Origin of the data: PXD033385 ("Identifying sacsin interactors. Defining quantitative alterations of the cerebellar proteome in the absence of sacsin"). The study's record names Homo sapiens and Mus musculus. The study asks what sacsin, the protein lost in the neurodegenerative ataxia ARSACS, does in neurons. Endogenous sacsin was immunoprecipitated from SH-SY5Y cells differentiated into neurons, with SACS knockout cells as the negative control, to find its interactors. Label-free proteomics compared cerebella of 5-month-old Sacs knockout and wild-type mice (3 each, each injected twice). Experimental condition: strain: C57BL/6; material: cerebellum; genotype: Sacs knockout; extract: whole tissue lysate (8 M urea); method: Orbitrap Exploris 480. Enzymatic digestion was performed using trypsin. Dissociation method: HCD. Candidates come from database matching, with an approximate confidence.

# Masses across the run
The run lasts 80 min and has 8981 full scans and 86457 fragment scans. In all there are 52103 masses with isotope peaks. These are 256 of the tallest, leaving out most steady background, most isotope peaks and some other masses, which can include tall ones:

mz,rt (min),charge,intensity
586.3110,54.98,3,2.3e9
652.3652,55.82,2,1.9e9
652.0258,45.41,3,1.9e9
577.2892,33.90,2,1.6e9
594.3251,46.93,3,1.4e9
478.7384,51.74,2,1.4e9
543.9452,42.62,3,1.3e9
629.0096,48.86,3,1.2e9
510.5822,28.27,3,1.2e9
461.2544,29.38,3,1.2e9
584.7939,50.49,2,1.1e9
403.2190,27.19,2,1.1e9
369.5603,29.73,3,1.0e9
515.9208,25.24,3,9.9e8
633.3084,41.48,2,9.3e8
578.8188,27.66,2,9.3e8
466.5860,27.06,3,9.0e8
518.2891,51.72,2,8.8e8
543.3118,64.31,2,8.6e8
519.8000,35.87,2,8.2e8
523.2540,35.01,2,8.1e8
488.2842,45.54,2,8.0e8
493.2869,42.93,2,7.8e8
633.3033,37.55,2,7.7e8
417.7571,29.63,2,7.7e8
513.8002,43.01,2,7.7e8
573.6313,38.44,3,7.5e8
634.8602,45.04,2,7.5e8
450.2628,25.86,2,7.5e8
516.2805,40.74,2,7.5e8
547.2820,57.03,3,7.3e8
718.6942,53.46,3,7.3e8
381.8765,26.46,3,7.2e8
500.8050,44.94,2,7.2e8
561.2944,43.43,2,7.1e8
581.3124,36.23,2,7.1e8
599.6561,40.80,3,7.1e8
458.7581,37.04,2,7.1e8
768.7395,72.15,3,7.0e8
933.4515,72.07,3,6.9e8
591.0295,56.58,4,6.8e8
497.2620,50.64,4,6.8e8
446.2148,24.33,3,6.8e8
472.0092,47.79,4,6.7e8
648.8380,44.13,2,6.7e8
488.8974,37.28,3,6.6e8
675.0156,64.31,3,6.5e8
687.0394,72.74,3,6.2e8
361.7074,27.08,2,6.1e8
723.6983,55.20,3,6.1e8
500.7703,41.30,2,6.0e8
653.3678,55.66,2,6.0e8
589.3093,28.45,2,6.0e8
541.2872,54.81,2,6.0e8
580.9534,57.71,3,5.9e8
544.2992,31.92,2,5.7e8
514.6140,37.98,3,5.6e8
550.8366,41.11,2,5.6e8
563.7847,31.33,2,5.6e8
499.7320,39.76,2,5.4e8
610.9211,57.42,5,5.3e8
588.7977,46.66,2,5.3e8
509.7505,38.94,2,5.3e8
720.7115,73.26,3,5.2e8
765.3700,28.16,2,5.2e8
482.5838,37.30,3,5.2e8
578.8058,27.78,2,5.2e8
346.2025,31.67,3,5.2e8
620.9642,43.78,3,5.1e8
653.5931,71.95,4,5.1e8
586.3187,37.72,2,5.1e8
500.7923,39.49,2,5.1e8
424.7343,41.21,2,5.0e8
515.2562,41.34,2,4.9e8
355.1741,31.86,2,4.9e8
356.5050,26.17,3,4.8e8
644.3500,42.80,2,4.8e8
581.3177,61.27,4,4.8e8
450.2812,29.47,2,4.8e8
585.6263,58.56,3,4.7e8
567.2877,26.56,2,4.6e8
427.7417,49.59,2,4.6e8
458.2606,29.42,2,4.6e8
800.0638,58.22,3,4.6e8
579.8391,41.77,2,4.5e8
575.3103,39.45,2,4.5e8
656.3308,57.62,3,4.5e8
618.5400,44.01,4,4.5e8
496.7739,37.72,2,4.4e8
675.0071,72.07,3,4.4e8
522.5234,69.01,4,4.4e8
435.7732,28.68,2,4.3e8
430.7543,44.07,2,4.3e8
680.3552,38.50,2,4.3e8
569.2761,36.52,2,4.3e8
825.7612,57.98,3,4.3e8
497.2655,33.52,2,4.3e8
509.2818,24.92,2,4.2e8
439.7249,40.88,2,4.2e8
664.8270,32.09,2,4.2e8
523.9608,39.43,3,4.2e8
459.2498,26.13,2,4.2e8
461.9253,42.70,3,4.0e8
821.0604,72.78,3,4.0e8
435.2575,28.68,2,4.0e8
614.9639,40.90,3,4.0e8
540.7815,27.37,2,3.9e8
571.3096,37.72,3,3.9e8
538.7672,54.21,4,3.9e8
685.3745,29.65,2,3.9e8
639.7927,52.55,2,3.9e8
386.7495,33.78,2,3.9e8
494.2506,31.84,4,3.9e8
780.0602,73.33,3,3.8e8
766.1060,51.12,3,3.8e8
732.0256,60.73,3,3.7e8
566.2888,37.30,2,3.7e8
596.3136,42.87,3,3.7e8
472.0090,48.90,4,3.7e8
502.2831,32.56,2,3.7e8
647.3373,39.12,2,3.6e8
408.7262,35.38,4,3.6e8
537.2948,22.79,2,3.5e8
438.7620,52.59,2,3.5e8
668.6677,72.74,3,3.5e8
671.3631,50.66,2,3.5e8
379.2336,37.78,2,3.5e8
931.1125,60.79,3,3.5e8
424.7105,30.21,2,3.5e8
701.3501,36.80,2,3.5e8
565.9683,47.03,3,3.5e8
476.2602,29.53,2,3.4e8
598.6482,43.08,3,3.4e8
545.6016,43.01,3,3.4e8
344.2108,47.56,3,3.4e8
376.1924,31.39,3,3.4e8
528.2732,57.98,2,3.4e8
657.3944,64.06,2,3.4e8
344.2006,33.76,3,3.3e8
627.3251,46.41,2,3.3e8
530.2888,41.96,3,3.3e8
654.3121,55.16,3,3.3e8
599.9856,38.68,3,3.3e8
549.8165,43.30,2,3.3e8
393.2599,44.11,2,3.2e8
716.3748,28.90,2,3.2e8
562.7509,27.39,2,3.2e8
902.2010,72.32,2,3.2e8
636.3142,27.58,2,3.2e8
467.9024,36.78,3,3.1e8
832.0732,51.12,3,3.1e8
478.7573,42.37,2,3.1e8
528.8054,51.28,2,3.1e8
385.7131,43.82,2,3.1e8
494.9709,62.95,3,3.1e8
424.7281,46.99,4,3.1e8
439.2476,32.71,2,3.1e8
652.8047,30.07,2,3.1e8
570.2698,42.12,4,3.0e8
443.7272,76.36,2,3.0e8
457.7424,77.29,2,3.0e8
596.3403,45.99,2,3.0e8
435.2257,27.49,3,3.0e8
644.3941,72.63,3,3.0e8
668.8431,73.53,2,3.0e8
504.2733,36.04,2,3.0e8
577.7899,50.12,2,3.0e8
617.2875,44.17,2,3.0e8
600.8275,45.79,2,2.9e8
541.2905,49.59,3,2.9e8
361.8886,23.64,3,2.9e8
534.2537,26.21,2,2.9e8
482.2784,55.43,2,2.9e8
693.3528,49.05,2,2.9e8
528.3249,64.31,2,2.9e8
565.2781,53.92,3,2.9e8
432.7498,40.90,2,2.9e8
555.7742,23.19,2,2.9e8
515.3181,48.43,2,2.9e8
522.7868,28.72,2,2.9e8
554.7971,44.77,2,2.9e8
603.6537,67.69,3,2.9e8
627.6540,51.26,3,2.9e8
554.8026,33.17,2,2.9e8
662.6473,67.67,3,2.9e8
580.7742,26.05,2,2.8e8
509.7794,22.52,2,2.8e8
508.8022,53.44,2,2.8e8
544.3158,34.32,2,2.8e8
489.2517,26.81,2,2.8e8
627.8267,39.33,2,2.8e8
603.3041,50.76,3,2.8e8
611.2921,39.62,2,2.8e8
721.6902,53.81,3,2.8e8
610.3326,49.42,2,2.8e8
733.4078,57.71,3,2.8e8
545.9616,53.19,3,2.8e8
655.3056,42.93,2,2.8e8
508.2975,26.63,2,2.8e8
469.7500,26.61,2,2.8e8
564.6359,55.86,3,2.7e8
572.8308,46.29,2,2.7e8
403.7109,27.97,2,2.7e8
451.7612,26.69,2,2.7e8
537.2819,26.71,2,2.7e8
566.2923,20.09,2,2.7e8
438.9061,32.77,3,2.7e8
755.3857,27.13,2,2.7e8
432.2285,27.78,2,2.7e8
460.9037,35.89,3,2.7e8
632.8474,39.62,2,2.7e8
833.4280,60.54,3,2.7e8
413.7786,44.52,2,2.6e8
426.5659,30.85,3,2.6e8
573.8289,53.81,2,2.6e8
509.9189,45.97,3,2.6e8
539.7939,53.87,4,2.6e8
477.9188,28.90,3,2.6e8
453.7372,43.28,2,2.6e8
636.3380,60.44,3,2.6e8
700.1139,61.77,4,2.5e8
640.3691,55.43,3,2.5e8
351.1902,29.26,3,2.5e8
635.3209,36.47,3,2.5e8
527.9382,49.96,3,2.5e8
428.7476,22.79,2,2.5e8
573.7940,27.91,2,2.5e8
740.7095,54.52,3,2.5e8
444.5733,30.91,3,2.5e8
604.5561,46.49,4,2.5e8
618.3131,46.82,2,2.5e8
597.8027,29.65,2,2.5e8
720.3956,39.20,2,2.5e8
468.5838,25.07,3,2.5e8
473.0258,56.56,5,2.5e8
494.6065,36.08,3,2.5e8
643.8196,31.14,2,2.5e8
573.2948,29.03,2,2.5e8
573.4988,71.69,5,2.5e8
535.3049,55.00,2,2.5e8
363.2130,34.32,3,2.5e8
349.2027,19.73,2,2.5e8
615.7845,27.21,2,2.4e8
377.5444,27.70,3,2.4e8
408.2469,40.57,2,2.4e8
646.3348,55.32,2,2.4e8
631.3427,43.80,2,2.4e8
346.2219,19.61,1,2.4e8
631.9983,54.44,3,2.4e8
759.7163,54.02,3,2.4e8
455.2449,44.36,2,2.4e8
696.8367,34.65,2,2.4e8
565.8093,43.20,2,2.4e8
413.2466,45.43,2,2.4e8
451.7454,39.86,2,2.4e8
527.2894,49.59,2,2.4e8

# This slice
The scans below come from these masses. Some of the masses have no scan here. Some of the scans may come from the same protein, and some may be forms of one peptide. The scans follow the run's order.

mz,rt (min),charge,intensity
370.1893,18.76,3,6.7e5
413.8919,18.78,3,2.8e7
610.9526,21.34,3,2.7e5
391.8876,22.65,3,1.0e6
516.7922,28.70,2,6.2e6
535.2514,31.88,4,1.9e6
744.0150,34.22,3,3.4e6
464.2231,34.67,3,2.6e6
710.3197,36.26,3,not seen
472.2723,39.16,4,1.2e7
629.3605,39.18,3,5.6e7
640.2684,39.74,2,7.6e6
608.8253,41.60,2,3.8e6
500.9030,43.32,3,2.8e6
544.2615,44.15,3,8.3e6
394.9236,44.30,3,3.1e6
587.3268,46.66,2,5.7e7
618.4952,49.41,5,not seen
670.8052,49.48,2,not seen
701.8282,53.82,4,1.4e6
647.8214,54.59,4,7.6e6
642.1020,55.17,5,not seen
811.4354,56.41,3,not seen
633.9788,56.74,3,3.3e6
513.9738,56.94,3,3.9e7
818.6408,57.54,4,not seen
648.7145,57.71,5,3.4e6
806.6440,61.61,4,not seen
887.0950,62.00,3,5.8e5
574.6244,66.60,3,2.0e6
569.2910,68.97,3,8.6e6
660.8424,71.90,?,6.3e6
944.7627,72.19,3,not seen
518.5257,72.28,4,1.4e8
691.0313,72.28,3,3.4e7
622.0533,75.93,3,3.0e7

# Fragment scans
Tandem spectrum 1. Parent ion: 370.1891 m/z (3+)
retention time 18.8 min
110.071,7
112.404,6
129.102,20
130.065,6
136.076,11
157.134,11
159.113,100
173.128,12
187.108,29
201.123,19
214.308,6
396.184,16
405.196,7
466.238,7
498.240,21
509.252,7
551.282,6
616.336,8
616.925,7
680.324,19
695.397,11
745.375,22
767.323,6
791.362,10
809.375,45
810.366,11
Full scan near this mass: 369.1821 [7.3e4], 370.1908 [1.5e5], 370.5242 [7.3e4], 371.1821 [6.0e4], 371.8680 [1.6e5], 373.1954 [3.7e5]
Plausible peptides:
  LSVEEEM[Oxidation]KK (confidence 99%)
Explained peaks: 551.28 = y4; 680.32 = y5; 809.38 = y6; 405.20 = y6^2+; 498.24 = y8^2+; 201.12 = b2; 129.10 = y1-18; 745.38 = y6-64; 791.36 = y6-18; 396.18 = y6-18^2+; 466.24 = y8-64^2+; 173.13 = a2

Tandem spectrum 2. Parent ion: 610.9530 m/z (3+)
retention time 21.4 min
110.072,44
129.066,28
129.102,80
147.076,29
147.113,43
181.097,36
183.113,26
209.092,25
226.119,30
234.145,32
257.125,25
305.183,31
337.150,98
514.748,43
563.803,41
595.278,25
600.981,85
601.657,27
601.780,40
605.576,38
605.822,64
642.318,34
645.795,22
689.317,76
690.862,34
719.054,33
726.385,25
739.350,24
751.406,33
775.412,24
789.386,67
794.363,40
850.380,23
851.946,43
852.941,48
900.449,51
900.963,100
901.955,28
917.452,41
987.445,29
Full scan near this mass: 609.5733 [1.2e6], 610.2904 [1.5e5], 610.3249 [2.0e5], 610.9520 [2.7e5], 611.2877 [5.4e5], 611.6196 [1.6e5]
Plausible peptides:
  EPQVSTTTHYNHMGTK (confidence 90%)
Explained peaks: 147.11 = y1; 305.18 = y3; 850.38 = y7; 987.45 = y8; 595.28 = y10^2+; 645.80 = y11^2+; 689.32 = y12^2+; 642.32 = b6; 129.10 = y1-18; 794.36 = y14-17^2+; 209.09 = b2-18; 337.15 = b3-18; 110.07 = Imm-H

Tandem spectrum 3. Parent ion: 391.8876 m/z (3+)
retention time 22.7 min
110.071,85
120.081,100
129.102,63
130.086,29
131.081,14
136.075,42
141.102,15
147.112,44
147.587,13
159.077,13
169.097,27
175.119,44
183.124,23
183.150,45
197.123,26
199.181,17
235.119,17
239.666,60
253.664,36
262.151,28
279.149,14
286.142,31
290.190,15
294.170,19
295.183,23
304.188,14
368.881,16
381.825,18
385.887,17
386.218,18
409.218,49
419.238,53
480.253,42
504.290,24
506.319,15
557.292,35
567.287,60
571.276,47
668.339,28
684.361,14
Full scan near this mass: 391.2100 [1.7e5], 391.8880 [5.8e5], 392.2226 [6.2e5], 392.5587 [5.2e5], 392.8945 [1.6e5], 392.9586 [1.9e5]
Plausible peptides:
  HRVLTSAFSR (confidence 99%)
Explained peaks: 175.12 = y1; 262.15 = y2; 409.22 = y3; 480.25 = y4; 567.29 = y5; 668.34 = y6; 294.17 = b2; 147.59 = b2^2+; 197.12 = b3^2+; 506.32 = b4; 253.66 = b4^2+; 304.19 = b5^2+; 295.18 = b5-18^2+; 385.89 = p-18^3+; 386.22 = p-17^3+; 131.08 = int. SA-28; 159.08 = int. SA; 110.07 = Imm-H; 120.08 = Imm-F

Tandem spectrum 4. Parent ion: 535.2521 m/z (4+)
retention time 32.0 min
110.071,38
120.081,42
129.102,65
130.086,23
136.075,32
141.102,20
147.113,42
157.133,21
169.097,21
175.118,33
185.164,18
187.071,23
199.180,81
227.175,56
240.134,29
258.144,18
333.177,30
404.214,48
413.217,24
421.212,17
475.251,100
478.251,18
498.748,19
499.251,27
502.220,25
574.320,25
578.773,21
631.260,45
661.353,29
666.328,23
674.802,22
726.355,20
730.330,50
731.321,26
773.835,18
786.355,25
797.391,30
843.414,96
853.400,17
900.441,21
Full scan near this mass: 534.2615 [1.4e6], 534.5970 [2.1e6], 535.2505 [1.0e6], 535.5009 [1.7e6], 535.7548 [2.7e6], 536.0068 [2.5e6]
Plausible peptides:
  EKYPC[Carbamidomethyl]HSFIGEESVAAGEK (confidence 99%)
Explained peaks: 147.11 = y1; 333.18 = y3; 404.21 = y4; 475.25 = y5; 574.32 = y6; 661.35 = y7; 258.14 = b2; 421.21 = b3; 674.80 = b11^2+; 129.10 = y1-18; 130.09 = y1-17; 240.13 = b2-18; 773.84 = b13-18^2+; 187.07 = int. GE; 110.07 = Imm-H; 120.08 = Imm-F; 136.08 = Imm-Y

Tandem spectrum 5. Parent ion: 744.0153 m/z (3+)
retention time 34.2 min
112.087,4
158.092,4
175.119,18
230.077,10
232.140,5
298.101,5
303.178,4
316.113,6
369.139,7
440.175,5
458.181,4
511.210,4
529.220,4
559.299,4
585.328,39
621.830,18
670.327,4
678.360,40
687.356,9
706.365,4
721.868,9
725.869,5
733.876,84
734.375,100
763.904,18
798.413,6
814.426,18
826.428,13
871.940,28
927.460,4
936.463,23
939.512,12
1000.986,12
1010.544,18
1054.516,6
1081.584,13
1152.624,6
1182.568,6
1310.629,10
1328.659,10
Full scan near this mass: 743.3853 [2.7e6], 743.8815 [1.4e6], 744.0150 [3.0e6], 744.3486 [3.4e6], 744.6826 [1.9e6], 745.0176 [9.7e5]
Plausible peptides:
  DNEEDTGLNPGRDSVTNQIR (confidence 90%)
Explained peaks: 175.12 = y1; 621.83 = y11^2+; 763.90 = y14^2+; 814.43 = y15^2+; 871.94 = y16^2+; 936.46 = y17^2+; 1000.99 = y18^2+; 230.08 = b2; 158.09 = y1-17; 927.46 = y17-18^2+; 112.09 = Imm-R-17

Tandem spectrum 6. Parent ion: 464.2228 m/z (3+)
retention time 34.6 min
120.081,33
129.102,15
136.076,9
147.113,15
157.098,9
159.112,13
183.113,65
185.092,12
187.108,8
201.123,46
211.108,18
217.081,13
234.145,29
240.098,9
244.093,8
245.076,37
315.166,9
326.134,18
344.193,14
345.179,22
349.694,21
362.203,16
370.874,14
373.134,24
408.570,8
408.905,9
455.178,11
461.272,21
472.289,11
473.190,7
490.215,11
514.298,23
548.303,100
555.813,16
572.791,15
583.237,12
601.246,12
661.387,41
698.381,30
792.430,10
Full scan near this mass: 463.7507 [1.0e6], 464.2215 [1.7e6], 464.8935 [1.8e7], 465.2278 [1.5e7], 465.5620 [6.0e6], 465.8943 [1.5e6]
Plausible peptides:
  [Glu->pyro-Glu]-EVDEQM[Oxidation]LSVQSK (confidence 70%)
Explained peaks: 147.11 = y1; 234.15 = y2; 362.20 = y3; 461.27 = y4; 548.30 = y5; 661.39 = y6; 211.11 = b2; 326.13 = b3; 455.18 = b4; 583.24 = b5; 129.10 = y1-18; 344.19 = y3-18; 345.18 = y3-17; 183.11 = a2; 159.11 = int. SV-28; 187.11 = int. SV; 201.12 = int. LS; 217.08 = int. DE-28; 245.08 = int. DE; 315.17 = int. SVQ; 373.13 = int. DEQ

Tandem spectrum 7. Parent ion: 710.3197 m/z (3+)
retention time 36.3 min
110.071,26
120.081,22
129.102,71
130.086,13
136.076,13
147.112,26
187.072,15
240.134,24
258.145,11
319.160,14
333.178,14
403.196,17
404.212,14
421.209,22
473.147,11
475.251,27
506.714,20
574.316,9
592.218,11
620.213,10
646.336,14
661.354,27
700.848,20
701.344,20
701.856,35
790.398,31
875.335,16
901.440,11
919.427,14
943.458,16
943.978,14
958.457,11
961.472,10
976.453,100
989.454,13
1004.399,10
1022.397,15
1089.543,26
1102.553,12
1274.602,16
Against scan 4, this peptide measures about 9.04 Da lighter. Recurring here: scan 4's b2, b3, y1, y3, y4, y5, y6 and y7.
Plausible peptides:
  EKYPC[Trioxidation]HSFIGEESVAAGEK (confidence 85%)
Explained peaks: 147.11 = y1; 333.18 = y3; 404.21 = y4; 475.25 = y5; 574.32 = y6; 661.35 = y7; 790.40 = y8; 919.43 = y9; 976.45 = y10; 1089.54 = y11; 258.15 = b2; 421.21 = b3; 129.10 = y1-18; 130.09 = y1-17; 901.44 = y9-18; 958.46 = y10-18; 240.13 = b2-18; 403.20 = b3-18; 875.34 = b7-18; 1022.40 = b8-18; 187.07 = int. GE; 473.15 = int. PC[Trioxidation]HS; 620.21 = int. PC[Trioxidation]HSF; 110.07 = Imm-H; 120.08 = Imm-F; 136.08 = Imm-Y

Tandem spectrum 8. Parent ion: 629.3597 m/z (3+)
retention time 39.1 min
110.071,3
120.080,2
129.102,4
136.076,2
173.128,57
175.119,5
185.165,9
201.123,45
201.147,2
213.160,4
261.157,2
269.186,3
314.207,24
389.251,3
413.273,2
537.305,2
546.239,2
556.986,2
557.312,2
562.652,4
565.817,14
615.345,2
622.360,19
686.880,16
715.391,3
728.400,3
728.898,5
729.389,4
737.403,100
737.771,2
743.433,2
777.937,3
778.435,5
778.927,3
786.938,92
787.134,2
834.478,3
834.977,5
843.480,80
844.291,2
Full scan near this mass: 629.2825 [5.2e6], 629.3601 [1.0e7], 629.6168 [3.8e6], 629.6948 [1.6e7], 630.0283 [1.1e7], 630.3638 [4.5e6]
Plausible peptides:
  SLLVTELGSSRKPETLR (confidence 99%)
Explained peaks: 175.12 = y1; 389.25 = y3; 615.35 = y5; 743.43 = y6; 537.31 = y9^2+; 565.82 = y10^2+; 622.36 = y11^2+; 686.88 = y12^2+; 737.40 = y13^2+; 786.94 = y14^2+; 843.48 = y15^2+; 562.65 = y15^3+; 201.12 = b2; 314.21 = b3; 413.27 = b4; 728.40 = y13-18^2+; 728.90 = y13-17^2+; 777.94 = y14-18^2+; 834.48 = y15-18^2+; 173.13 = a2; 185.17 = int. LV-28; 213.16 = int. LV; 778.44 = y14-18^2+ isotope; 834.98 = y15-18^2+ isotope

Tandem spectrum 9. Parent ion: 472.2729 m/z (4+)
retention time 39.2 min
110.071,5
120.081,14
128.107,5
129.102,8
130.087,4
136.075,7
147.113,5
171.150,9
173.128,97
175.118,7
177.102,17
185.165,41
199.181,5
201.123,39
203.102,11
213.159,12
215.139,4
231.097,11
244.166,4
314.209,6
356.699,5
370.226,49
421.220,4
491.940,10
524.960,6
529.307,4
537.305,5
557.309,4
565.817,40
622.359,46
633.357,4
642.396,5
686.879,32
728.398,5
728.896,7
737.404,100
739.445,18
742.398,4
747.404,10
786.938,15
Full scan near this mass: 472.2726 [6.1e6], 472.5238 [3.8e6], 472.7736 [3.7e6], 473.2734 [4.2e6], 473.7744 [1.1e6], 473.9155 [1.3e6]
The same neutral mass as scan 8, in a different charge state and at about the same time. Recurring here: scan 8's b3, y1, y9^2+, y10^2+, y11^2+, y12^2+, y13^2+ and y14^2+.
Plausible peptides:
  SLLVTELGSSRKPETLR (confidence 99%)
Explained peaks: 175.12 = y1; 537.31 = y9^2+; 565.82 = y10^2+; 622.36 = y11^2+; 686.88 = y12^2+; 737.40 = y13^2+; 491.94 = y13^3+; 786.94 = y14^2+; 524.96 = y14^3+; 201.12 = b2; 314.21 = b3; 557.31 = y10-17^2+; 728.40 = y13-18^2+; 728.90 = y13-17^2+; 173.13 = a2; 185.17 = int. LV-28; 203.10 = int. TE-28; 213.16 = int. LV; 215.14 = int. TL; 231.10 = int. TE

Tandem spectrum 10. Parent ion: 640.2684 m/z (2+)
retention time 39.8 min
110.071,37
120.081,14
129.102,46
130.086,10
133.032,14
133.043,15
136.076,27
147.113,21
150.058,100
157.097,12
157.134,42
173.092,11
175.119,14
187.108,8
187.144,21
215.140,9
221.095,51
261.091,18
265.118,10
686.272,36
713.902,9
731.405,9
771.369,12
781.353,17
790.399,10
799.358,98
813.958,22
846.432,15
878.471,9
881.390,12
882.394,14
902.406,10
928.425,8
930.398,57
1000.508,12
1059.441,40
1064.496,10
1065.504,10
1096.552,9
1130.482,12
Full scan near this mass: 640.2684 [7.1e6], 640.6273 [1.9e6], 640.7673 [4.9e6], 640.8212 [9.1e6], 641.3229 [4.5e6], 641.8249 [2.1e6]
Plausible peptides:
  ASSHSTDLMEAM (confidence 90%)
Explained peaks: 150.06 = y1; 221.10 = y2; 686.27 = b7; 799.36 = b8; 930.40 = b9; 1059.44 = b10; 1130.48 = b11; 781.35 = b8-18; 902.41 = a9; 261.09 = int. ME; 110.07 = Imm-H

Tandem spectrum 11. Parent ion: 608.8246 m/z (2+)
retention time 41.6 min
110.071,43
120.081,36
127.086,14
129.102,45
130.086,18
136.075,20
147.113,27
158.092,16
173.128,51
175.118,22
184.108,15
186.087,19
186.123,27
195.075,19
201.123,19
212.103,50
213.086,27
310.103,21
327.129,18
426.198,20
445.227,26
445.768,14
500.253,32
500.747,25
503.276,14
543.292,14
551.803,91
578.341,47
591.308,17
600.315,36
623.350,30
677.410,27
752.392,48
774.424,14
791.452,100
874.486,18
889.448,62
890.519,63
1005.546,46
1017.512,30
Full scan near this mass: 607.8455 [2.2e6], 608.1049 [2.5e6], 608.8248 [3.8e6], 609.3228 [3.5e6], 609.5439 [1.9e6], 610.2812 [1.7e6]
Plausible peptides:
  NPDVNVFQRK (confidence 99%)
Explained peaks: 147.11 = y1; 578.34 = y4; 677.41 = y5; 791.45 = y6; 890.52 = y7; 445.77 = y7^2+; 1005.55 = y8; 503.28 = y8^2+; 551.80 = y9^2+; 212.10 = b2; 327.13 = b3; 426.20 = b4; 129.10 = y1-18; 130.09 = y1-17; 774.42 = y6-17; 543.29 = y9-17^2+; 195.08 = b2-17; 310.10 = b3-17; 184.11 = a2; 600.32 = p-17^2+; 213.09 = int. PD; 120.08 = Imm-F

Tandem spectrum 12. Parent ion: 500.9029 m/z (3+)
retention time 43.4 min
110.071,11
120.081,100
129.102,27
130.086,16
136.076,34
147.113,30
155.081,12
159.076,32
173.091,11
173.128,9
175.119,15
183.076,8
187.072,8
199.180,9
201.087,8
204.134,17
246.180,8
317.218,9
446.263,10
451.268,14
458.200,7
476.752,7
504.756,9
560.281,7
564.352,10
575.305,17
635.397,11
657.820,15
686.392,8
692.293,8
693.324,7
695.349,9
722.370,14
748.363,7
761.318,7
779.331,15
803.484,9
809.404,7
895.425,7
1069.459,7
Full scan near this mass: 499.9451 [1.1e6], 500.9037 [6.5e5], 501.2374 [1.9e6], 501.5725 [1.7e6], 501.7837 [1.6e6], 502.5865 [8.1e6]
Plausible peptides:
  DADRFSSFEEAVK (confidence 99%)
Explained peaks: 147.11 = y1; 246.18 = y2; 317.22 = y3; 446.26 = y4; 575.31 = y5; 722.37 = y6; 809.40 = y7; 657.82 = y11^2+; 187.07 = b2; 458.20 = b4; 692.29 = b6; 779.33 = b7; 129.10 = y1-18; 130.09 = y1-17; 761.32 = b7-18; 159.08 = a2; 173.09 = int. EA-28; 183.08 = int. EA-18; 201.09 = int. EA; 120.08 = Imm-F

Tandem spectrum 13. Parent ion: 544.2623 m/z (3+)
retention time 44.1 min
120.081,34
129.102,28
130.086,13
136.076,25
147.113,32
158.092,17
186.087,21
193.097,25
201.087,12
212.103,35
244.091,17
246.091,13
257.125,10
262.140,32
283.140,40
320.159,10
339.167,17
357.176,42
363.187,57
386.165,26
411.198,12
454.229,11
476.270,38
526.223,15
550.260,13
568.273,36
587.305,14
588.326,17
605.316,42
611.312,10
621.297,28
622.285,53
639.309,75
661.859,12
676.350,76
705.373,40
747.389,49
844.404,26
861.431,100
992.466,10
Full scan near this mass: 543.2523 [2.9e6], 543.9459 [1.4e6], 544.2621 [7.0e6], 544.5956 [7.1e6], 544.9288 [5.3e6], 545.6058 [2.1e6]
Plausible peptides:
  QDLPNAMNAAEITDK (confidence 99%)
Explained peaks: 147.11 = y1; 262.14 = y2; 363.19 = y3; 476.27 = y4; 605.32 = y5; 676.35 = y6; 747.39 = y7; 861.43 = y8; 992.47 = y9; 244.09 = b2; 357.18 = b3; 454.23 = b4; 568.27 = b5; 639.31 = b6; 129.10 = y1-18; 130.09 = y1-17; 587.31 = y5-18; 844.40 = y8-17; 339.17 = b3-18; 550.26 = b5-18; 621.30 = b6-18; 622.29 = b6-17; 611.31 = a6; 158.09 = int. NA-28; 186.09 = int. NA; 201.09 = int. AE; 212.10 = int. PN; 246.09 = int. MN; 257.13 = int. NAA; 283.14 = int. PNA; 386.17 = int. NAAE

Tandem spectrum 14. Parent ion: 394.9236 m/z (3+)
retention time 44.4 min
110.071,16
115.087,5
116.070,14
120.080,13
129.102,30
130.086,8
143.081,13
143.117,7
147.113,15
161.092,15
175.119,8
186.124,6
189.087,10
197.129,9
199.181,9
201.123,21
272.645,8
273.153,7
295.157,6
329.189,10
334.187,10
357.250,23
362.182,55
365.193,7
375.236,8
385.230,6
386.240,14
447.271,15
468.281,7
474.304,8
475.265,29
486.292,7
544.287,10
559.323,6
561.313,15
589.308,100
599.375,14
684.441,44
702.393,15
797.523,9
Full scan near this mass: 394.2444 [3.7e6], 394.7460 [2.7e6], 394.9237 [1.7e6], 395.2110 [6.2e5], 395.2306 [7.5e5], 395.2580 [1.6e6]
Plausible peptides:
  ISGKLPLVSLR (confidence 99%)
Explained peaks: 175.12 = y1; 375.24 = y3; 474.30 = y4; 684.44 = y6; 797.52 = y7; 201.12 = b2; 386.24 = b4

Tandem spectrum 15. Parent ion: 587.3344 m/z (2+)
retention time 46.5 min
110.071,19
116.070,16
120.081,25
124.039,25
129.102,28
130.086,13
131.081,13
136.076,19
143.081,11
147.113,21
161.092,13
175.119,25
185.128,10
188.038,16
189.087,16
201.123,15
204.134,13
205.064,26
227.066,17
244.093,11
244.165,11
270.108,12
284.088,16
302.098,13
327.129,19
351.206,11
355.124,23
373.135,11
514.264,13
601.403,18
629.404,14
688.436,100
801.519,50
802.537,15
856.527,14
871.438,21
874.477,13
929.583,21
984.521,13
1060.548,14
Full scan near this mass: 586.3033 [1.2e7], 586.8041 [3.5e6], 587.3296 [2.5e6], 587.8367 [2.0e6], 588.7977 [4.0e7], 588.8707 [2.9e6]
Plausible peptides:
  GM[Oxidation]INIIAAVQK (confidence 90%)
Explained peaks: 147.11 = y1; 629.40 = y6; 856.53 = y8; 205.06 = b2; 129.10 = y1-18; 130.09 = y1-17
Looks chimeric with: EDGAISTIVLR (2+), giving 175.12 = y1; 302.10 = b3; 373.14 = b4; 601.40 = y5; 688.44 = y6; 801.52 = y7; 929.58 = y9

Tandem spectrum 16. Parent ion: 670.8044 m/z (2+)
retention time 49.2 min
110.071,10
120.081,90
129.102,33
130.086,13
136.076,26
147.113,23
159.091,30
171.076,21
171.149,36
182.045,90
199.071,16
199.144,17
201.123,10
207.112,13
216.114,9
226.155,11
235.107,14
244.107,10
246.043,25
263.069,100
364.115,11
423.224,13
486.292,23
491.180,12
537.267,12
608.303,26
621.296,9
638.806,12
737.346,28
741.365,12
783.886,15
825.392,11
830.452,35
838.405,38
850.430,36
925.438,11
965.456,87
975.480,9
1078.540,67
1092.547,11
Plausible peptides:
  DM[Oxidation]IDLEANFEK (confidence 99%)
Explained peaks: 147.11 = y1; 423.22 = y3; 537.27 = y4; 608.30 = y5; 737.35 = y6; 850.43 = y7; 965.46 = y8; 1078.54 = y9; 263.07 = b2; 491.18 = b4; 129.10 = y1-18; 130.09 = y1-17; 199.07 = b2-64; 638.81 = p-64^2+; 120.08 = Imm-F

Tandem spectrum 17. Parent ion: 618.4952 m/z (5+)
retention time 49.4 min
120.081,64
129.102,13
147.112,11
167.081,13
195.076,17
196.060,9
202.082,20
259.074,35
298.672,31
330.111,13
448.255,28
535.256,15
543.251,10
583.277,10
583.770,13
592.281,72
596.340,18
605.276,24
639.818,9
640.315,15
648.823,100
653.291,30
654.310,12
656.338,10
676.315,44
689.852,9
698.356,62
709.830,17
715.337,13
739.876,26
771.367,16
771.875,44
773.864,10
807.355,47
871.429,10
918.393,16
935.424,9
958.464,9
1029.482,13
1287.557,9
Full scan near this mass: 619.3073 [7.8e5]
Plausible peptides:
  EM[Oxidation]ASGVNTRIDDLQM[Oxidation]VLNQTEDHRQR (confidence 90%)
Explained peaks: 596.34 = y4; 298.67 = y4^2+; 535.26 = y8^2+; 592.28 = y9^2+; 648.82 = y10^2+; 698.36 = y11^2+; 771.88 = y12^2+; 653.29 = b12^2+; 709.83 = b13^2+; 773.86 = b14^2+; 583.28 = y9-18^2+; 583.77 = y9-17^2+; 639.82 = y10-18^2+; 640.32 = y10-17^2+; 689.85 = y11-17^2+; 739.88 = y12-64^2+; 259.07 = b2-18; 330.11 = b3-18; 1287.56 = b12-18

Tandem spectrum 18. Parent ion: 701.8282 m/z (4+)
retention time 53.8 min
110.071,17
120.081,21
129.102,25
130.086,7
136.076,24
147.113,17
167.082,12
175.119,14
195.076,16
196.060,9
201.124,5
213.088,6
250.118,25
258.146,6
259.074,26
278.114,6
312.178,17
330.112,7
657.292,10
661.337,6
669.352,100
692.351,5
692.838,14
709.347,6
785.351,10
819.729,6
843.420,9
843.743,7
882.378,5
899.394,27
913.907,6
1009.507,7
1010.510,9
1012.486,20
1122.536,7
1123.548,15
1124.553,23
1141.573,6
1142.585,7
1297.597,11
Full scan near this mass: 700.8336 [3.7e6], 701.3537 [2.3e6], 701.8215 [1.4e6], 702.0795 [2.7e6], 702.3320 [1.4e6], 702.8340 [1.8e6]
Plausible peptides:
  EM[Oxidation]ASGVNTRIDDLQM[Oxidation]VLNQTEDHR (confidence 90%)
Explained peaks: 175.12 = y1; 312.18 = y2; 657.29 = y5; 785.35 = y6; 899.39 = y7; 1012.49 = y8; 819.73 = y21^3+; 843.42 = y22^3+; 882.38 = y7-17; 213.09 = b2-64; 259.07 = b2-18; 330.11 = b3-18; 110.07 = Imm-H

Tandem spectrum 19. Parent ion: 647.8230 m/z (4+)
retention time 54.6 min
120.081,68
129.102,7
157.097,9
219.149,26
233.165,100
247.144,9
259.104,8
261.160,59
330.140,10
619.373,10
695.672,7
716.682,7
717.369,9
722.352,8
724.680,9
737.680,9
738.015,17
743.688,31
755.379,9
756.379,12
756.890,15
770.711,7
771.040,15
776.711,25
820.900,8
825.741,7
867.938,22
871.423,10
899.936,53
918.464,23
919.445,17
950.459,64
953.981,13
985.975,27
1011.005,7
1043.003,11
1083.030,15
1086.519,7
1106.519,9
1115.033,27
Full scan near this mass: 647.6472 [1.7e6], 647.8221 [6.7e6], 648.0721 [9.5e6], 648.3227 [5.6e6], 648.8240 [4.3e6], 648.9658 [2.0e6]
Plausible peptides:
  IFVGSNATGTELRHWSDM[Oxidation]LANPR (confidence 99%)
Explained peaks: 717.37 = y6; 919.45 = y8; 756.38 = y12^2+; 820.90 = y13^2+; 871.42 = y14^2+; 899.94 = y15^2+; 950.46 = y16^2+; 985.98 = y17^2+; 1043.00 = y18^2+; 695.67 = y18^3+; 1086.52 = y19^2+; 724.68 = y19^3+; 1115.03 = y20^2+; 743.69 = y20^3+; 776.71 = y21^3+; 825.74 = y22^3+; 261.16 = b2; 867.94 = y15-64^2+; 918.46 = y16-64^2+; 953.98 = y17-64^2+; 1011.01 = y18-64^2+; 1083.03 = y20-64^2+; 1106.52 = y20-17^2+; 233.17 = a2; 129.10 = int. VG-28; 157.10 = int. VG; 219.15 = int. FV-28; 247.14 = int. FV; 259.10 = int. GSN; 330.14 = int. GSNA; 120.08 = Imm-F

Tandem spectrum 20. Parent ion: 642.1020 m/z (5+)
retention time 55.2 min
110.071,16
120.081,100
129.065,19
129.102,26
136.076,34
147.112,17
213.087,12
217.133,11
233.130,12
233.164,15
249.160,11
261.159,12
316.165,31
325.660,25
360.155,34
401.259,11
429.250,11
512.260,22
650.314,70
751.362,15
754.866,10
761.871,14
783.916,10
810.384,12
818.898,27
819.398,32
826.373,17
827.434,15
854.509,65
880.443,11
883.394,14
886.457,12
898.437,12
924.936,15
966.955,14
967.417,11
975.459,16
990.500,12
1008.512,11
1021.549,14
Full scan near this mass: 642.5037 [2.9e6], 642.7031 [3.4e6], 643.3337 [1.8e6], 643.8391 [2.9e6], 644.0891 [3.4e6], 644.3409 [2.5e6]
Plausible peptides:
  GAGGALFVHRDTPENNPDTPFDFTPENYK (confidence 90%)
Explained peaks: 147.11 = y1; 650.31 = y5; 325.66 = y5^2+; 751.36 = y6; 898.44 = y7; 129.07 = b2; 761.87 = b15^2+; 818.90 = b16^2+; 924.94 = b18^2+; 975.46 = b19^2+; 129.10 = y1-18; 810.38 = b16-17^2+; 966.96 = b19-17^2+; 213.09 = int. PD; 233.16 = int. LF-28; 261.16 = int. LF; 360.16 = int. PFD; 110.07 = Imm-H; 120.08 = Imm-F; 136.08 = Imm-Y; 819.40 = b16^2+ isotope

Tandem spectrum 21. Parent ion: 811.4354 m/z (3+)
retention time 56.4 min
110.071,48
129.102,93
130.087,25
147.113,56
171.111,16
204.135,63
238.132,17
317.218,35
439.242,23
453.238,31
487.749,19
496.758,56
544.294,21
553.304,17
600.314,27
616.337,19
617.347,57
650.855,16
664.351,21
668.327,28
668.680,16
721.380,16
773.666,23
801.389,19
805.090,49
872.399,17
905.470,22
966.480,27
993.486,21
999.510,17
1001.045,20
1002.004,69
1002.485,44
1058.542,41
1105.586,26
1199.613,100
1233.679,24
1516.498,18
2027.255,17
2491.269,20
Plausible peptides:
  RPIAQW[Oxidation]HSLKPEEEVDALLGK (confidence 25%)
  RPIAQWH[Oxidation]SLKPEEEVDALLGK (confidence 5%)
  RP[Oxidation]IAQWHSLKPEEEVDALLGK (confidence 5%)
Explained peaks (best match): 147.11 = y1; 204.14 = y2; 317.22 = y3; 1199.61 = y11; 600.31 = y11^2+; 664.35 = y12^2+; 905.47 = b7; 453.24 = b7^2+; 496.76 = b8^2+; 1105.59 = b9; 553.30 = b9^2+; 1233.68 = b10; 617.35 = b10^2+; 966.48 = b16^2+; 1002.00 = b17^2+; 1058.54 = b18^2+; 129.10 = y1-18; 130.09 = y1-17; 487.75 = b8-18^2+; 544.29 = b9-18^2+; 721.38 = b12-18^2+; 993.49 = b17-17^2+; 171.11 = int. LG; 110.07 = Imm-H

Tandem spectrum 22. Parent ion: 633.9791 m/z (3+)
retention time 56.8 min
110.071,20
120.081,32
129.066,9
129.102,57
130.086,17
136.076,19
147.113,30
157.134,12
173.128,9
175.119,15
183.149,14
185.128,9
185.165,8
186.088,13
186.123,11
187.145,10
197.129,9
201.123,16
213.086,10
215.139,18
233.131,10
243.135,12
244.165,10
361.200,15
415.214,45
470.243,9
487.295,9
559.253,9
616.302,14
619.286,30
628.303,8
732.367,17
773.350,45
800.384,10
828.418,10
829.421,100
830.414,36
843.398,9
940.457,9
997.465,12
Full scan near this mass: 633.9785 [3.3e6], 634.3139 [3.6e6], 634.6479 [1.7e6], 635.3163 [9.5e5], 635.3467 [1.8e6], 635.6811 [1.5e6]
Plausible peptides:
  VPM[Oxidation]NTVDLGQPIEEWR (confidence 99%)
Explained peaks: 175.12 = y1; 361.20 = y2; 619.29 = y4; 732.37 = y5; 829.42 = y6; 415.21 = y6^2+; 197.13 = b2; 559.25 = b5; 773.35 = b7; 940.46 = y7-17; 470.24 = y7-18^2+; 997.47 = y8-17; 843.40 = y14-18^2+; 628.30 = p-17^3+; 173.13 = int. TV-28; 186.09 = int. GQ; 201.12 = int. TV; 215.14 = int. IE-28; 243.14 = int. IE

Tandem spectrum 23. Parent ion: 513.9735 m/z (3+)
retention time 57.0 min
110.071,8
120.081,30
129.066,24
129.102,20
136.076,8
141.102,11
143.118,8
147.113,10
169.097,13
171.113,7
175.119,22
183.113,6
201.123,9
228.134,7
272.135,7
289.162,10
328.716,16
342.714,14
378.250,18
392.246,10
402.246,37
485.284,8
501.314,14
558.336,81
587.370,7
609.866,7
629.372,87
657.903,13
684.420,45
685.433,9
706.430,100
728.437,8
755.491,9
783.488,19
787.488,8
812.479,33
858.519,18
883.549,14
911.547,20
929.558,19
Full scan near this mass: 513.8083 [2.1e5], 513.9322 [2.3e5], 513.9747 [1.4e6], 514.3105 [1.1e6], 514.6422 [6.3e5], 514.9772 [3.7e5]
Plausible peptides:
  GAPLRLGFVAGVINR (confidence 99%)
Explained peaks: 175.12 = y1; 289.16 = y2; 402.25 = y3; 501.31 = y4; 558.34 = y5; 629.37 = y6; 728.44 = y7; 657.90 = y12^2+; 706.43 = y13^2+; 129.07 = b2; 812.48 = b8; 911.55 = b9; 272.14 = y2-17; 883.55 = a9; 141.10 = int. AP-28; 143.12 = int. LG-28; 169.10 = int. AP; 171.11 = int. LG; 228.13 = int. IN; 684.42 = int. PLRLGF; 120.08 = Imm-F

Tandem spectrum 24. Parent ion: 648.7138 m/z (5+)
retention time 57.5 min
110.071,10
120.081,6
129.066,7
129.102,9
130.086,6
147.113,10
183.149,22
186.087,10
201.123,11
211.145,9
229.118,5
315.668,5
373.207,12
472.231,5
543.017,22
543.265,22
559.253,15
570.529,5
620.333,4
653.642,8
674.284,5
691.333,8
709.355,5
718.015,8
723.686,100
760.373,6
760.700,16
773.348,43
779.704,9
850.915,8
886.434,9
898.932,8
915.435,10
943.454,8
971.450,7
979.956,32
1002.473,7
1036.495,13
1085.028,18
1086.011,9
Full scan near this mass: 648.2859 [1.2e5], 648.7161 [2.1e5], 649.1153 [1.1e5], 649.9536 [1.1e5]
Compared with scan 22, this peptide measures about 1339.62 Da heavier. Shared peaks include scan 22's b5 and b7. Shifted by that mass, divided by the ion's charge: scan 22's y6^2+ to 1085.03 (y18^2+ here).
Plausible peptides:
  VPM[Oxidation]NTVDLGQPIEEWRDLQGGEKEEPEK (confidence 90%)
Explained peaks: 147.11 = y1; 373.21 = y3; 1002.47 = y9; 850.92 = y14^2+; 915.44 = y15^2+; 979.96 = y16^2+; 653.64 = y16^3+; 1036.50 = y17^2+; 691.33 = y17^3+; 1085.03 = y18^2+; 723.69 = y18^3+; 559.25 = b5; 773.35 = b7; 886.43 = b8; 943.45 = b9; 129.10 = y1-18; 130.09 = y1-17; 971.45 = y16-17^2+; 709.36 = b7-64; 183.15 = int. PI-28; 186.09 = int. GQ; 201.12 = int. TV; 211.15 = int. PI; 229.12 = int. DL; 472.23 = int. EWR; 674.28 = int. PM[Oxidation]NTVD

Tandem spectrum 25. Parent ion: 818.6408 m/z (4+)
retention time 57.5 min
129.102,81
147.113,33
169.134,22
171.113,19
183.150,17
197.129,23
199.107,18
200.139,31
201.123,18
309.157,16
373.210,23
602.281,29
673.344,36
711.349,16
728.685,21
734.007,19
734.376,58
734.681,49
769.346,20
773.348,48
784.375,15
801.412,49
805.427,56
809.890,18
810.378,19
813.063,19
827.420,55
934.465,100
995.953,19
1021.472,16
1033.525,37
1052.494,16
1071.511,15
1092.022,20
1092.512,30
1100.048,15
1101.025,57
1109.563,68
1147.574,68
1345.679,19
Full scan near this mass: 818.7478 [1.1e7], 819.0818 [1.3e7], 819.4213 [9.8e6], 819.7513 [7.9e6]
Plausible peptides:
  VPM[Oxidation]NTVDLGQPIEEW[Dioxidation]RDLQGGEKEEPEK (confidence 30%)
Explained peaks: 147.11 = y1; 373.21 = y3; 995.95 = y16^2+; 1052.49 = y17^2+; 1101.03 = y18^2+; 197.13 = b2; 773.35 = b7; 1071.51 = b10; 129.10 = y1-18; 1092.02 = y18-18^2+; 1092.51 = y18-17^2+; 169.13 = a2

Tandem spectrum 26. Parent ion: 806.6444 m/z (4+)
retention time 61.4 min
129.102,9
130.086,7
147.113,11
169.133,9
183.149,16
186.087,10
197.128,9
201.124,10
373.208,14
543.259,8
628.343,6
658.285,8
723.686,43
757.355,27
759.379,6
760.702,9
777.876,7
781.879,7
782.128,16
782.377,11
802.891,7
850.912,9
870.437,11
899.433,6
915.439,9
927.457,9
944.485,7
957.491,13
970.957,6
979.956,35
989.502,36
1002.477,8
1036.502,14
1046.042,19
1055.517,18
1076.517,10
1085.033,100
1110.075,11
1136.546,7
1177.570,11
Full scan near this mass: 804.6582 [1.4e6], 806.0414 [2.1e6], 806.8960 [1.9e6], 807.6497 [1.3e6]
Compared with scan 24, the neutral mass is about 15.98 Da lighter. Shared peaks include scan 24's y3, y9, y14^2+, y15^2+, y16^2+, y17^2+, y18^2+ and y18^3+. Moved by the same mass: that scan's b5 to 543.26, b7 to 757.36, b8 to 870.44, b9 to 927.46.
Plausible peptides:
  VPMNTVDLGQPIEEWRDLQGGEKEEPEK (confidence 98%)
Explained peaks: 147.11 = y1; 373.21 = y3; 759.38 = y6; 1002.48 = y9; 850.91 = y14^2+; 915.44 = y15^2+; 979.96 = y16^2+; 1036.50 = y17^2+; 1085.03 = y18^2+; 723.69 = y18^3+; 1177.57 = y20^2+; 781.88 = y27^4+; 197.13 = b2; 543.26 = b5; 757.36 = b7; 870.44 = b8; 927.46 = b9; 1055.52 = b10; 129.10 = y1-18; 130.09 = y1-17; 970.96 = y16-18^2+; 1076.52 = y18-17^2+; 169.13 = a2; 186.09 = int. GQ; 201.12 = int. TV; 658.29 = int. PMNTVD; 782.13 = y27^4+ isotope; 782.38 = y27^4+ 2nd isotope

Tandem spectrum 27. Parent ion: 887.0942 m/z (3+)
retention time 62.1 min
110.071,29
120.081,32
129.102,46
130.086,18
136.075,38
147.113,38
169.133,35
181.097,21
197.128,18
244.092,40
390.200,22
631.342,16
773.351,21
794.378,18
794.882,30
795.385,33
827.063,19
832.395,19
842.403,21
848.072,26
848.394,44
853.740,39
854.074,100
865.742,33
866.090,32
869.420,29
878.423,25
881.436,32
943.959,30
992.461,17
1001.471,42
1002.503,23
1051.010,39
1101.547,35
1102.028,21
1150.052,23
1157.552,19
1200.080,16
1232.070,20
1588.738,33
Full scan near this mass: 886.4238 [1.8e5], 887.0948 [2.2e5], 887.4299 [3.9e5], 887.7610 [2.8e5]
Plausible peptides:
  VPM[Oxidation]NTVDLGQPIEEW[Dioxidation]RDLQGGEK (confidence 35%)
Explained peaks: 147.11 = y1; 390.20 = y4; 631.34 = y6; 1588.74 = y13; 794.88 = y13^2+; 943.96 = y16^2+; 1001.47 = y17^2+; 1051.01 = y18^2+; 1101.55 = y19^2+; 1232.07 = y21^2+; 854.07 = y22^3+; 197.13 = b2; 773.35 = b7; 129.10 = y1-18; 130.09 = y1-17; 878.42 = y15-18^2+; 992.46 = y17-18^2+; 1150.05 = y20-17^2+; 1200.08 = y21-64^2+; 869.42 = b8-17; 169.13 = a2; 881.44 = p-17^3+; 244.09 = int. GGE; 795.39 = y13^2+ isotope

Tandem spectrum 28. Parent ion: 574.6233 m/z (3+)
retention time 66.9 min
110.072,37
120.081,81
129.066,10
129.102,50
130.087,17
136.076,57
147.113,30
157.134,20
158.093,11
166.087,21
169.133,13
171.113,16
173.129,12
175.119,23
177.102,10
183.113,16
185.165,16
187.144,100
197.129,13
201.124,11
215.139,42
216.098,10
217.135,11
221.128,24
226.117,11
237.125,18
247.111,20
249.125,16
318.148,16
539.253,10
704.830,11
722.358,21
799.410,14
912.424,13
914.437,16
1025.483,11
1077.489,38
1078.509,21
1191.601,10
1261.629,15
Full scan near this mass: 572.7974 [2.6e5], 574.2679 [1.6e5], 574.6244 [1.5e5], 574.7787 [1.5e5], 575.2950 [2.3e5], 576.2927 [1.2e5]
Plausible peptides:
  TLVM[Oxidation]AIYDFDRFSK (confidence 99%)
Explained peaks: 147.11 = y1; 799.41 = y6; 914.44 = y7; 539.25 = y8^2+; 1261.63 = y10; 704.83 = y11^2+; 215.14 = b2; 129.10 = y1-18; 130.09 = y1-17; 197.13 = b2-18; 187.14 = a2; 247.11 = int. VM[Oxidation]; 318.15 = int. VM[Oxidation]A; 120.08 = Imm-F; 136.08 = Imm-Y

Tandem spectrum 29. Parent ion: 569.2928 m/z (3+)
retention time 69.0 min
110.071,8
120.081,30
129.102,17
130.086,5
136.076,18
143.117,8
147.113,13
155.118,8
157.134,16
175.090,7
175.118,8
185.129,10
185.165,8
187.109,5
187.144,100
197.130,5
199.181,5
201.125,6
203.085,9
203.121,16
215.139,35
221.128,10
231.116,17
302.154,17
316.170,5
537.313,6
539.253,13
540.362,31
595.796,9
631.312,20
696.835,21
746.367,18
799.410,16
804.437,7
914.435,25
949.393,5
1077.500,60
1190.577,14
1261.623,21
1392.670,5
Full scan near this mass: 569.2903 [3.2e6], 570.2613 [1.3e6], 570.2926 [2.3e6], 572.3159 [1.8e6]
Compared with scan 28, the neutral mass is about 15.99 Da lighter. The peaks in common include that scan's b2, y1, y6, y7, y8^2+ and y10. Shifted by that mass, divided by the ion's charge: scan 28's y11^2+ to 696.84.
Plausible peptides:
  TLVMAIYDFDRFSK (confidence 99%)
Explained peaks: 147.11 = y1; 537.31 = y4; 799.41 = y6; 914.44 = y7; 1077.50 = y8; 539.25 = y8^2+; 1190.58 = y9; 595.80 = y9^2+; 1261.62 = y10; 631.31 = y10^2+; 1392.67 = y11; 696.84 = y11^2+; 746.37 = y12^2+; 215.14 = b2; 129.10 = y1-18; 130.09 = y1-17; 197.13 = b2-18; 187.14 = a2; 157.13 = int. AI-28; 175.09 = int. MA-28; 185.13 = int. AI; 203.09 = int. MA; 203.12 = int. VM-28; 231.12 = int. VM; 302.15 = int. VMA; 316.17 = int. MAI; 120.08 = Imm-F; 136.08 = Imm-Y

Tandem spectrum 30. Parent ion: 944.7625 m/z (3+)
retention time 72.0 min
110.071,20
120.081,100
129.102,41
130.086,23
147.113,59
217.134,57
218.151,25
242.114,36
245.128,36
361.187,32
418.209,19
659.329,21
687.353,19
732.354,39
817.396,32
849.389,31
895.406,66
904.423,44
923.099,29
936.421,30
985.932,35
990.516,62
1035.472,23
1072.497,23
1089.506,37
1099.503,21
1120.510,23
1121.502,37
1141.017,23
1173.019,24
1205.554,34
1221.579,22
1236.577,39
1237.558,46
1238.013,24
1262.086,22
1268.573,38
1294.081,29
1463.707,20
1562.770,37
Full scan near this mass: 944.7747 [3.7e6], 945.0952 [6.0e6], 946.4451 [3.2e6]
Plausible peptides:
  FPLEM[Oxidation]QVYC[Carbamidomethyl]FDADRFSSFEEAVK with an M+1 precursor (confidence 90%)
Explained peaks: 147.11 = y1; 985.93 = y16^2+; 1035.47 = y17^2+; 1099.50 = y18^2+; 1173.02 = y19^2+; 1237.56 = y20^2+; 1294.08 = y21^2+; 245.13 = b2; 129.10 = y1-18; 130.09 = y1-17; 895.41 = y15-18^2+; 1141.02 = y19-64^2+; 1262.09 = y21-64^2+; 1120.51 = b9-64; 217.13 = a2; 923.10 = p-64^3+; 120.08 = Imm-F

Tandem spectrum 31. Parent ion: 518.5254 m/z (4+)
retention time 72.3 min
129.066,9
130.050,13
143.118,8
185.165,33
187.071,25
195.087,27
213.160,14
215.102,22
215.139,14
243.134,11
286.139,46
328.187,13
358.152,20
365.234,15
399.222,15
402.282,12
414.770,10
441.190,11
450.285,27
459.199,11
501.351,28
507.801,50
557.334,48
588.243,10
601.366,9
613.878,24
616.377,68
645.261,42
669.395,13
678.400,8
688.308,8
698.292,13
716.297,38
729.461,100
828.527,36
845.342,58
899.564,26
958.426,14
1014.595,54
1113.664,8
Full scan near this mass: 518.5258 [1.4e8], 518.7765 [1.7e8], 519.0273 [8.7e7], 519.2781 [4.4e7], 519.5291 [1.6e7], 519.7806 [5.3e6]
Plausible peptides:
  GHYTEGAELVDAVLDVVRK (confidence 99%)
Explained peaks: 402.28 = y3; 501.35 = y4; 616.38 = y5; 729.46 = y6; 365.23 = y6^2+; 828.53 = y7; 414.77 = y7^2+; 899.56 = y8; 450.29 = y8^2+; 1014.60 = y9; 507.80 = y9^2+; 1113.66 = y10; 557.33 = y10^2+; 613.88 = y11^2+; 678.40 = y12^2+; 195.09 = b2; 358.15 = b3; 459.20 = b4; 588.24 = b5; 645.26 = b6; 716.30 = b7; 845.34 = b8; 958.43 = b9; 669.40 = y12-18^2+; 441.19 = b4-18; 698.29 = b7-18; 688.31 = a7; 129.07 = int. GA; 185.17 = int. LV-28; 187.07 = int. EG; 213.16 = int. LV; 215.10 = int. VD; 215.14 = int. EL-28; 243.13 = int. EL; 286.14 = int. VDA; 328.19 = int. LVD; 399.22 = int. LVDA

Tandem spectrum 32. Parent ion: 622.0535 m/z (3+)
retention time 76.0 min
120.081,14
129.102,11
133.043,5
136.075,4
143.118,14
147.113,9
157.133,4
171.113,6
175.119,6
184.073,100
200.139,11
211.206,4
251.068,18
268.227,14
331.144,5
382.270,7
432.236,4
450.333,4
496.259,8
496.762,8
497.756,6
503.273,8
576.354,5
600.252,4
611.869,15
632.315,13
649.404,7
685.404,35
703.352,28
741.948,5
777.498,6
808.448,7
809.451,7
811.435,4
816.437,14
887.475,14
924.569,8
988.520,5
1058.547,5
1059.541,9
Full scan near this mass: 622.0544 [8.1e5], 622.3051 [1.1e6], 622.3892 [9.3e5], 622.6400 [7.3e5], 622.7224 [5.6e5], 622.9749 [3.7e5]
Plausible peptides:
  [Myristoyl]-GNIFANLFKGLFGKK (confidence 85%)
Explained peaks: 147.11 = y1; 649.40 = y6; 777.50 = y7; 924.57 = y8; 576.35 = y10^2+; 611.87 = y11^2+; 685.40 = y12^2+; 741.95 = y13^2+; 268.23 = b1; 382.27 = b2; 129.10 = y1-18; 120.08 = Imm-F

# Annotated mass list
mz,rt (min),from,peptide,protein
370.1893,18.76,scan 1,LSVEEEM[Oxidation]KK,Kctd8
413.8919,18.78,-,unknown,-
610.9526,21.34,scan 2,EPQVSTTTHYNHMGTK,Ptprz1
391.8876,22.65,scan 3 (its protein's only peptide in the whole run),HRVLTSAFSR,Scyl1 (rests on one peptide)
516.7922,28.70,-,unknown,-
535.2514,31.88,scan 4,EKYPC[Carbamidomethyl]HSFIGEESVAAGEK,Impa1
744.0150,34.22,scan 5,DNEEDTGLNPGRDSVTNQIR,Ptprz1
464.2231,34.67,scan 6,[Glu->pyro-Glu]-EVDEQM[Oxidation]LSVQSK (uncertain),"Tubb4a, if the peptide is right"
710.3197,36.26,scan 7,EKYPC[Trioxidation]HSFIGEESVAAGEK,Impa1
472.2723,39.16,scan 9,SLLVTELGSSRKPETLR,Impa1
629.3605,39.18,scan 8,SLLVTELGSSRKPETLR,Impa1
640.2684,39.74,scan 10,ASSHSTDLMEAM,Pkm (or a close relative)
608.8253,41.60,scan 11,NPDVNVFQRK,Atp6v0a1
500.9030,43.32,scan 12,DADRFSSFEEAVK,Ptprz1
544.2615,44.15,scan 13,QDLPNAMNAAEITDK,Arf1 (or a close relative)
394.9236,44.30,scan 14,ISGKLPLVSLR,Vps13a
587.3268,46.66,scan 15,GM[Oxidation]INIIAAVQK,Ptpra
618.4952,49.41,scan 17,EM[Oxidation]ASGVNTRIDDLQM[Oxidation]VLNQTEDHRQR,Atp6v0a1
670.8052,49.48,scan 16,DM[Oxidation]IDLEANFEK,Atp6v0a1
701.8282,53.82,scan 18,EM[Oxidation]ASGVNTRIDDLQM[Oxidation]VLNQTEDHR,Atp6v0a1
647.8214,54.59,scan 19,IFVGSNATGTELRHWSDM[Oxidation]LANPR,Syt2
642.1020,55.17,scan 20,GAGGALFVHRDTPENNPDTPFDFTPENYK,Ndufv2
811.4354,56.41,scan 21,RPIAQW[Oxidation]HSLKPEEEVDALLGK (only a guess),"Syt2, if the peptide is right"
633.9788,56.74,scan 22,VPM[Oxidation]NTVDLGQPIEEWR,Syt2
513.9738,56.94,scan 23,GAPLRLGFVAGVINR,Atp6v0a1
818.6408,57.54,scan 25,VPM[Oxidation]NTVDLGQPIEEW[Dioxidation]RDLQGGEKEEPEK (only a guess),"Syt2, if the peptide is right"
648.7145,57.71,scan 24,VPM[Oxidation]NTVDLGQPIEEWRDLQGGEKEEPEK,Syt2
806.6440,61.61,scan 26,VPMNTVDLGQPIEEWRDLQGGEKEEPEK,Syt2
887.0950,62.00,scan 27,VPM[Oxidation]NTVDLGQPIEEW[Dioxidation]RDLQGGEK (only a guess),"Syt2, if the peptide is right"
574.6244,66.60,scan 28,TLVM[Oxidation]AIYDFDRFSK,Syt2
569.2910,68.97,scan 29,TLVMAIYDFDRFSK,Syt2
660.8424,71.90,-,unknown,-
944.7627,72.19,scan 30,FPLEM[Oxidation]QVYC[Carbamidomethyl]FDADRFSSFEEAVK with an M+1 precursor,Ptprz1
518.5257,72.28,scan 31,GHYTEGAELVDAVLDVVRK,Tubb4a (or a close relative)
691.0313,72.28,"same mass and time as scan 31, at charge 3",GHYTEGAELVDAVLDVVRK,Tubb4a (or a close relative)
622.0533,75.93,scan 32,[Myristoyl]-GNIFANLFKGLFGKK,Arf1

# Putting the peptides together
- Scans 2, 5, 12 and 30: 4 peptides of Receptor-type tyrosine-protein phosphatase zeta (Ptprz1, B9EKR1). These scans cover residues 149-171, 436-455 and 458-473 of its 2312 residues.
- Scans 4, 7, 8 and 9: 2 peptides of Inositol monophosphatase 1 (Impa1, O55023). These scans cover residues 60-78 and 157-173 of its 277 residues.
- Scans 11, 16, 17, 18 and 23: 5 peptides of V-type proton ATPase 116 kDa subunit a 1 (Atp6v0a1, Q9Z1G4). These scans cover residues 41-50, 93-103, 170-184 and 263-288 of its 839 residues.
- Scans 13 and 32: 2 peptides of ADP-ribosylation factor 1 (Arf1, P84078). These scans cover residues 2-16 and 128-142 of its 181 residues. 1 of the peptides could also come from a close relative.
- Scans 19, 22, 24, 26, 28 and 29: 4 peptides of Synaptotagmin-2 (Syt2, P46097). These scans cover residues 224-237, 246-273 and 377-399 of its 422 residues. Scans 21, 25 and 27 may belong here too.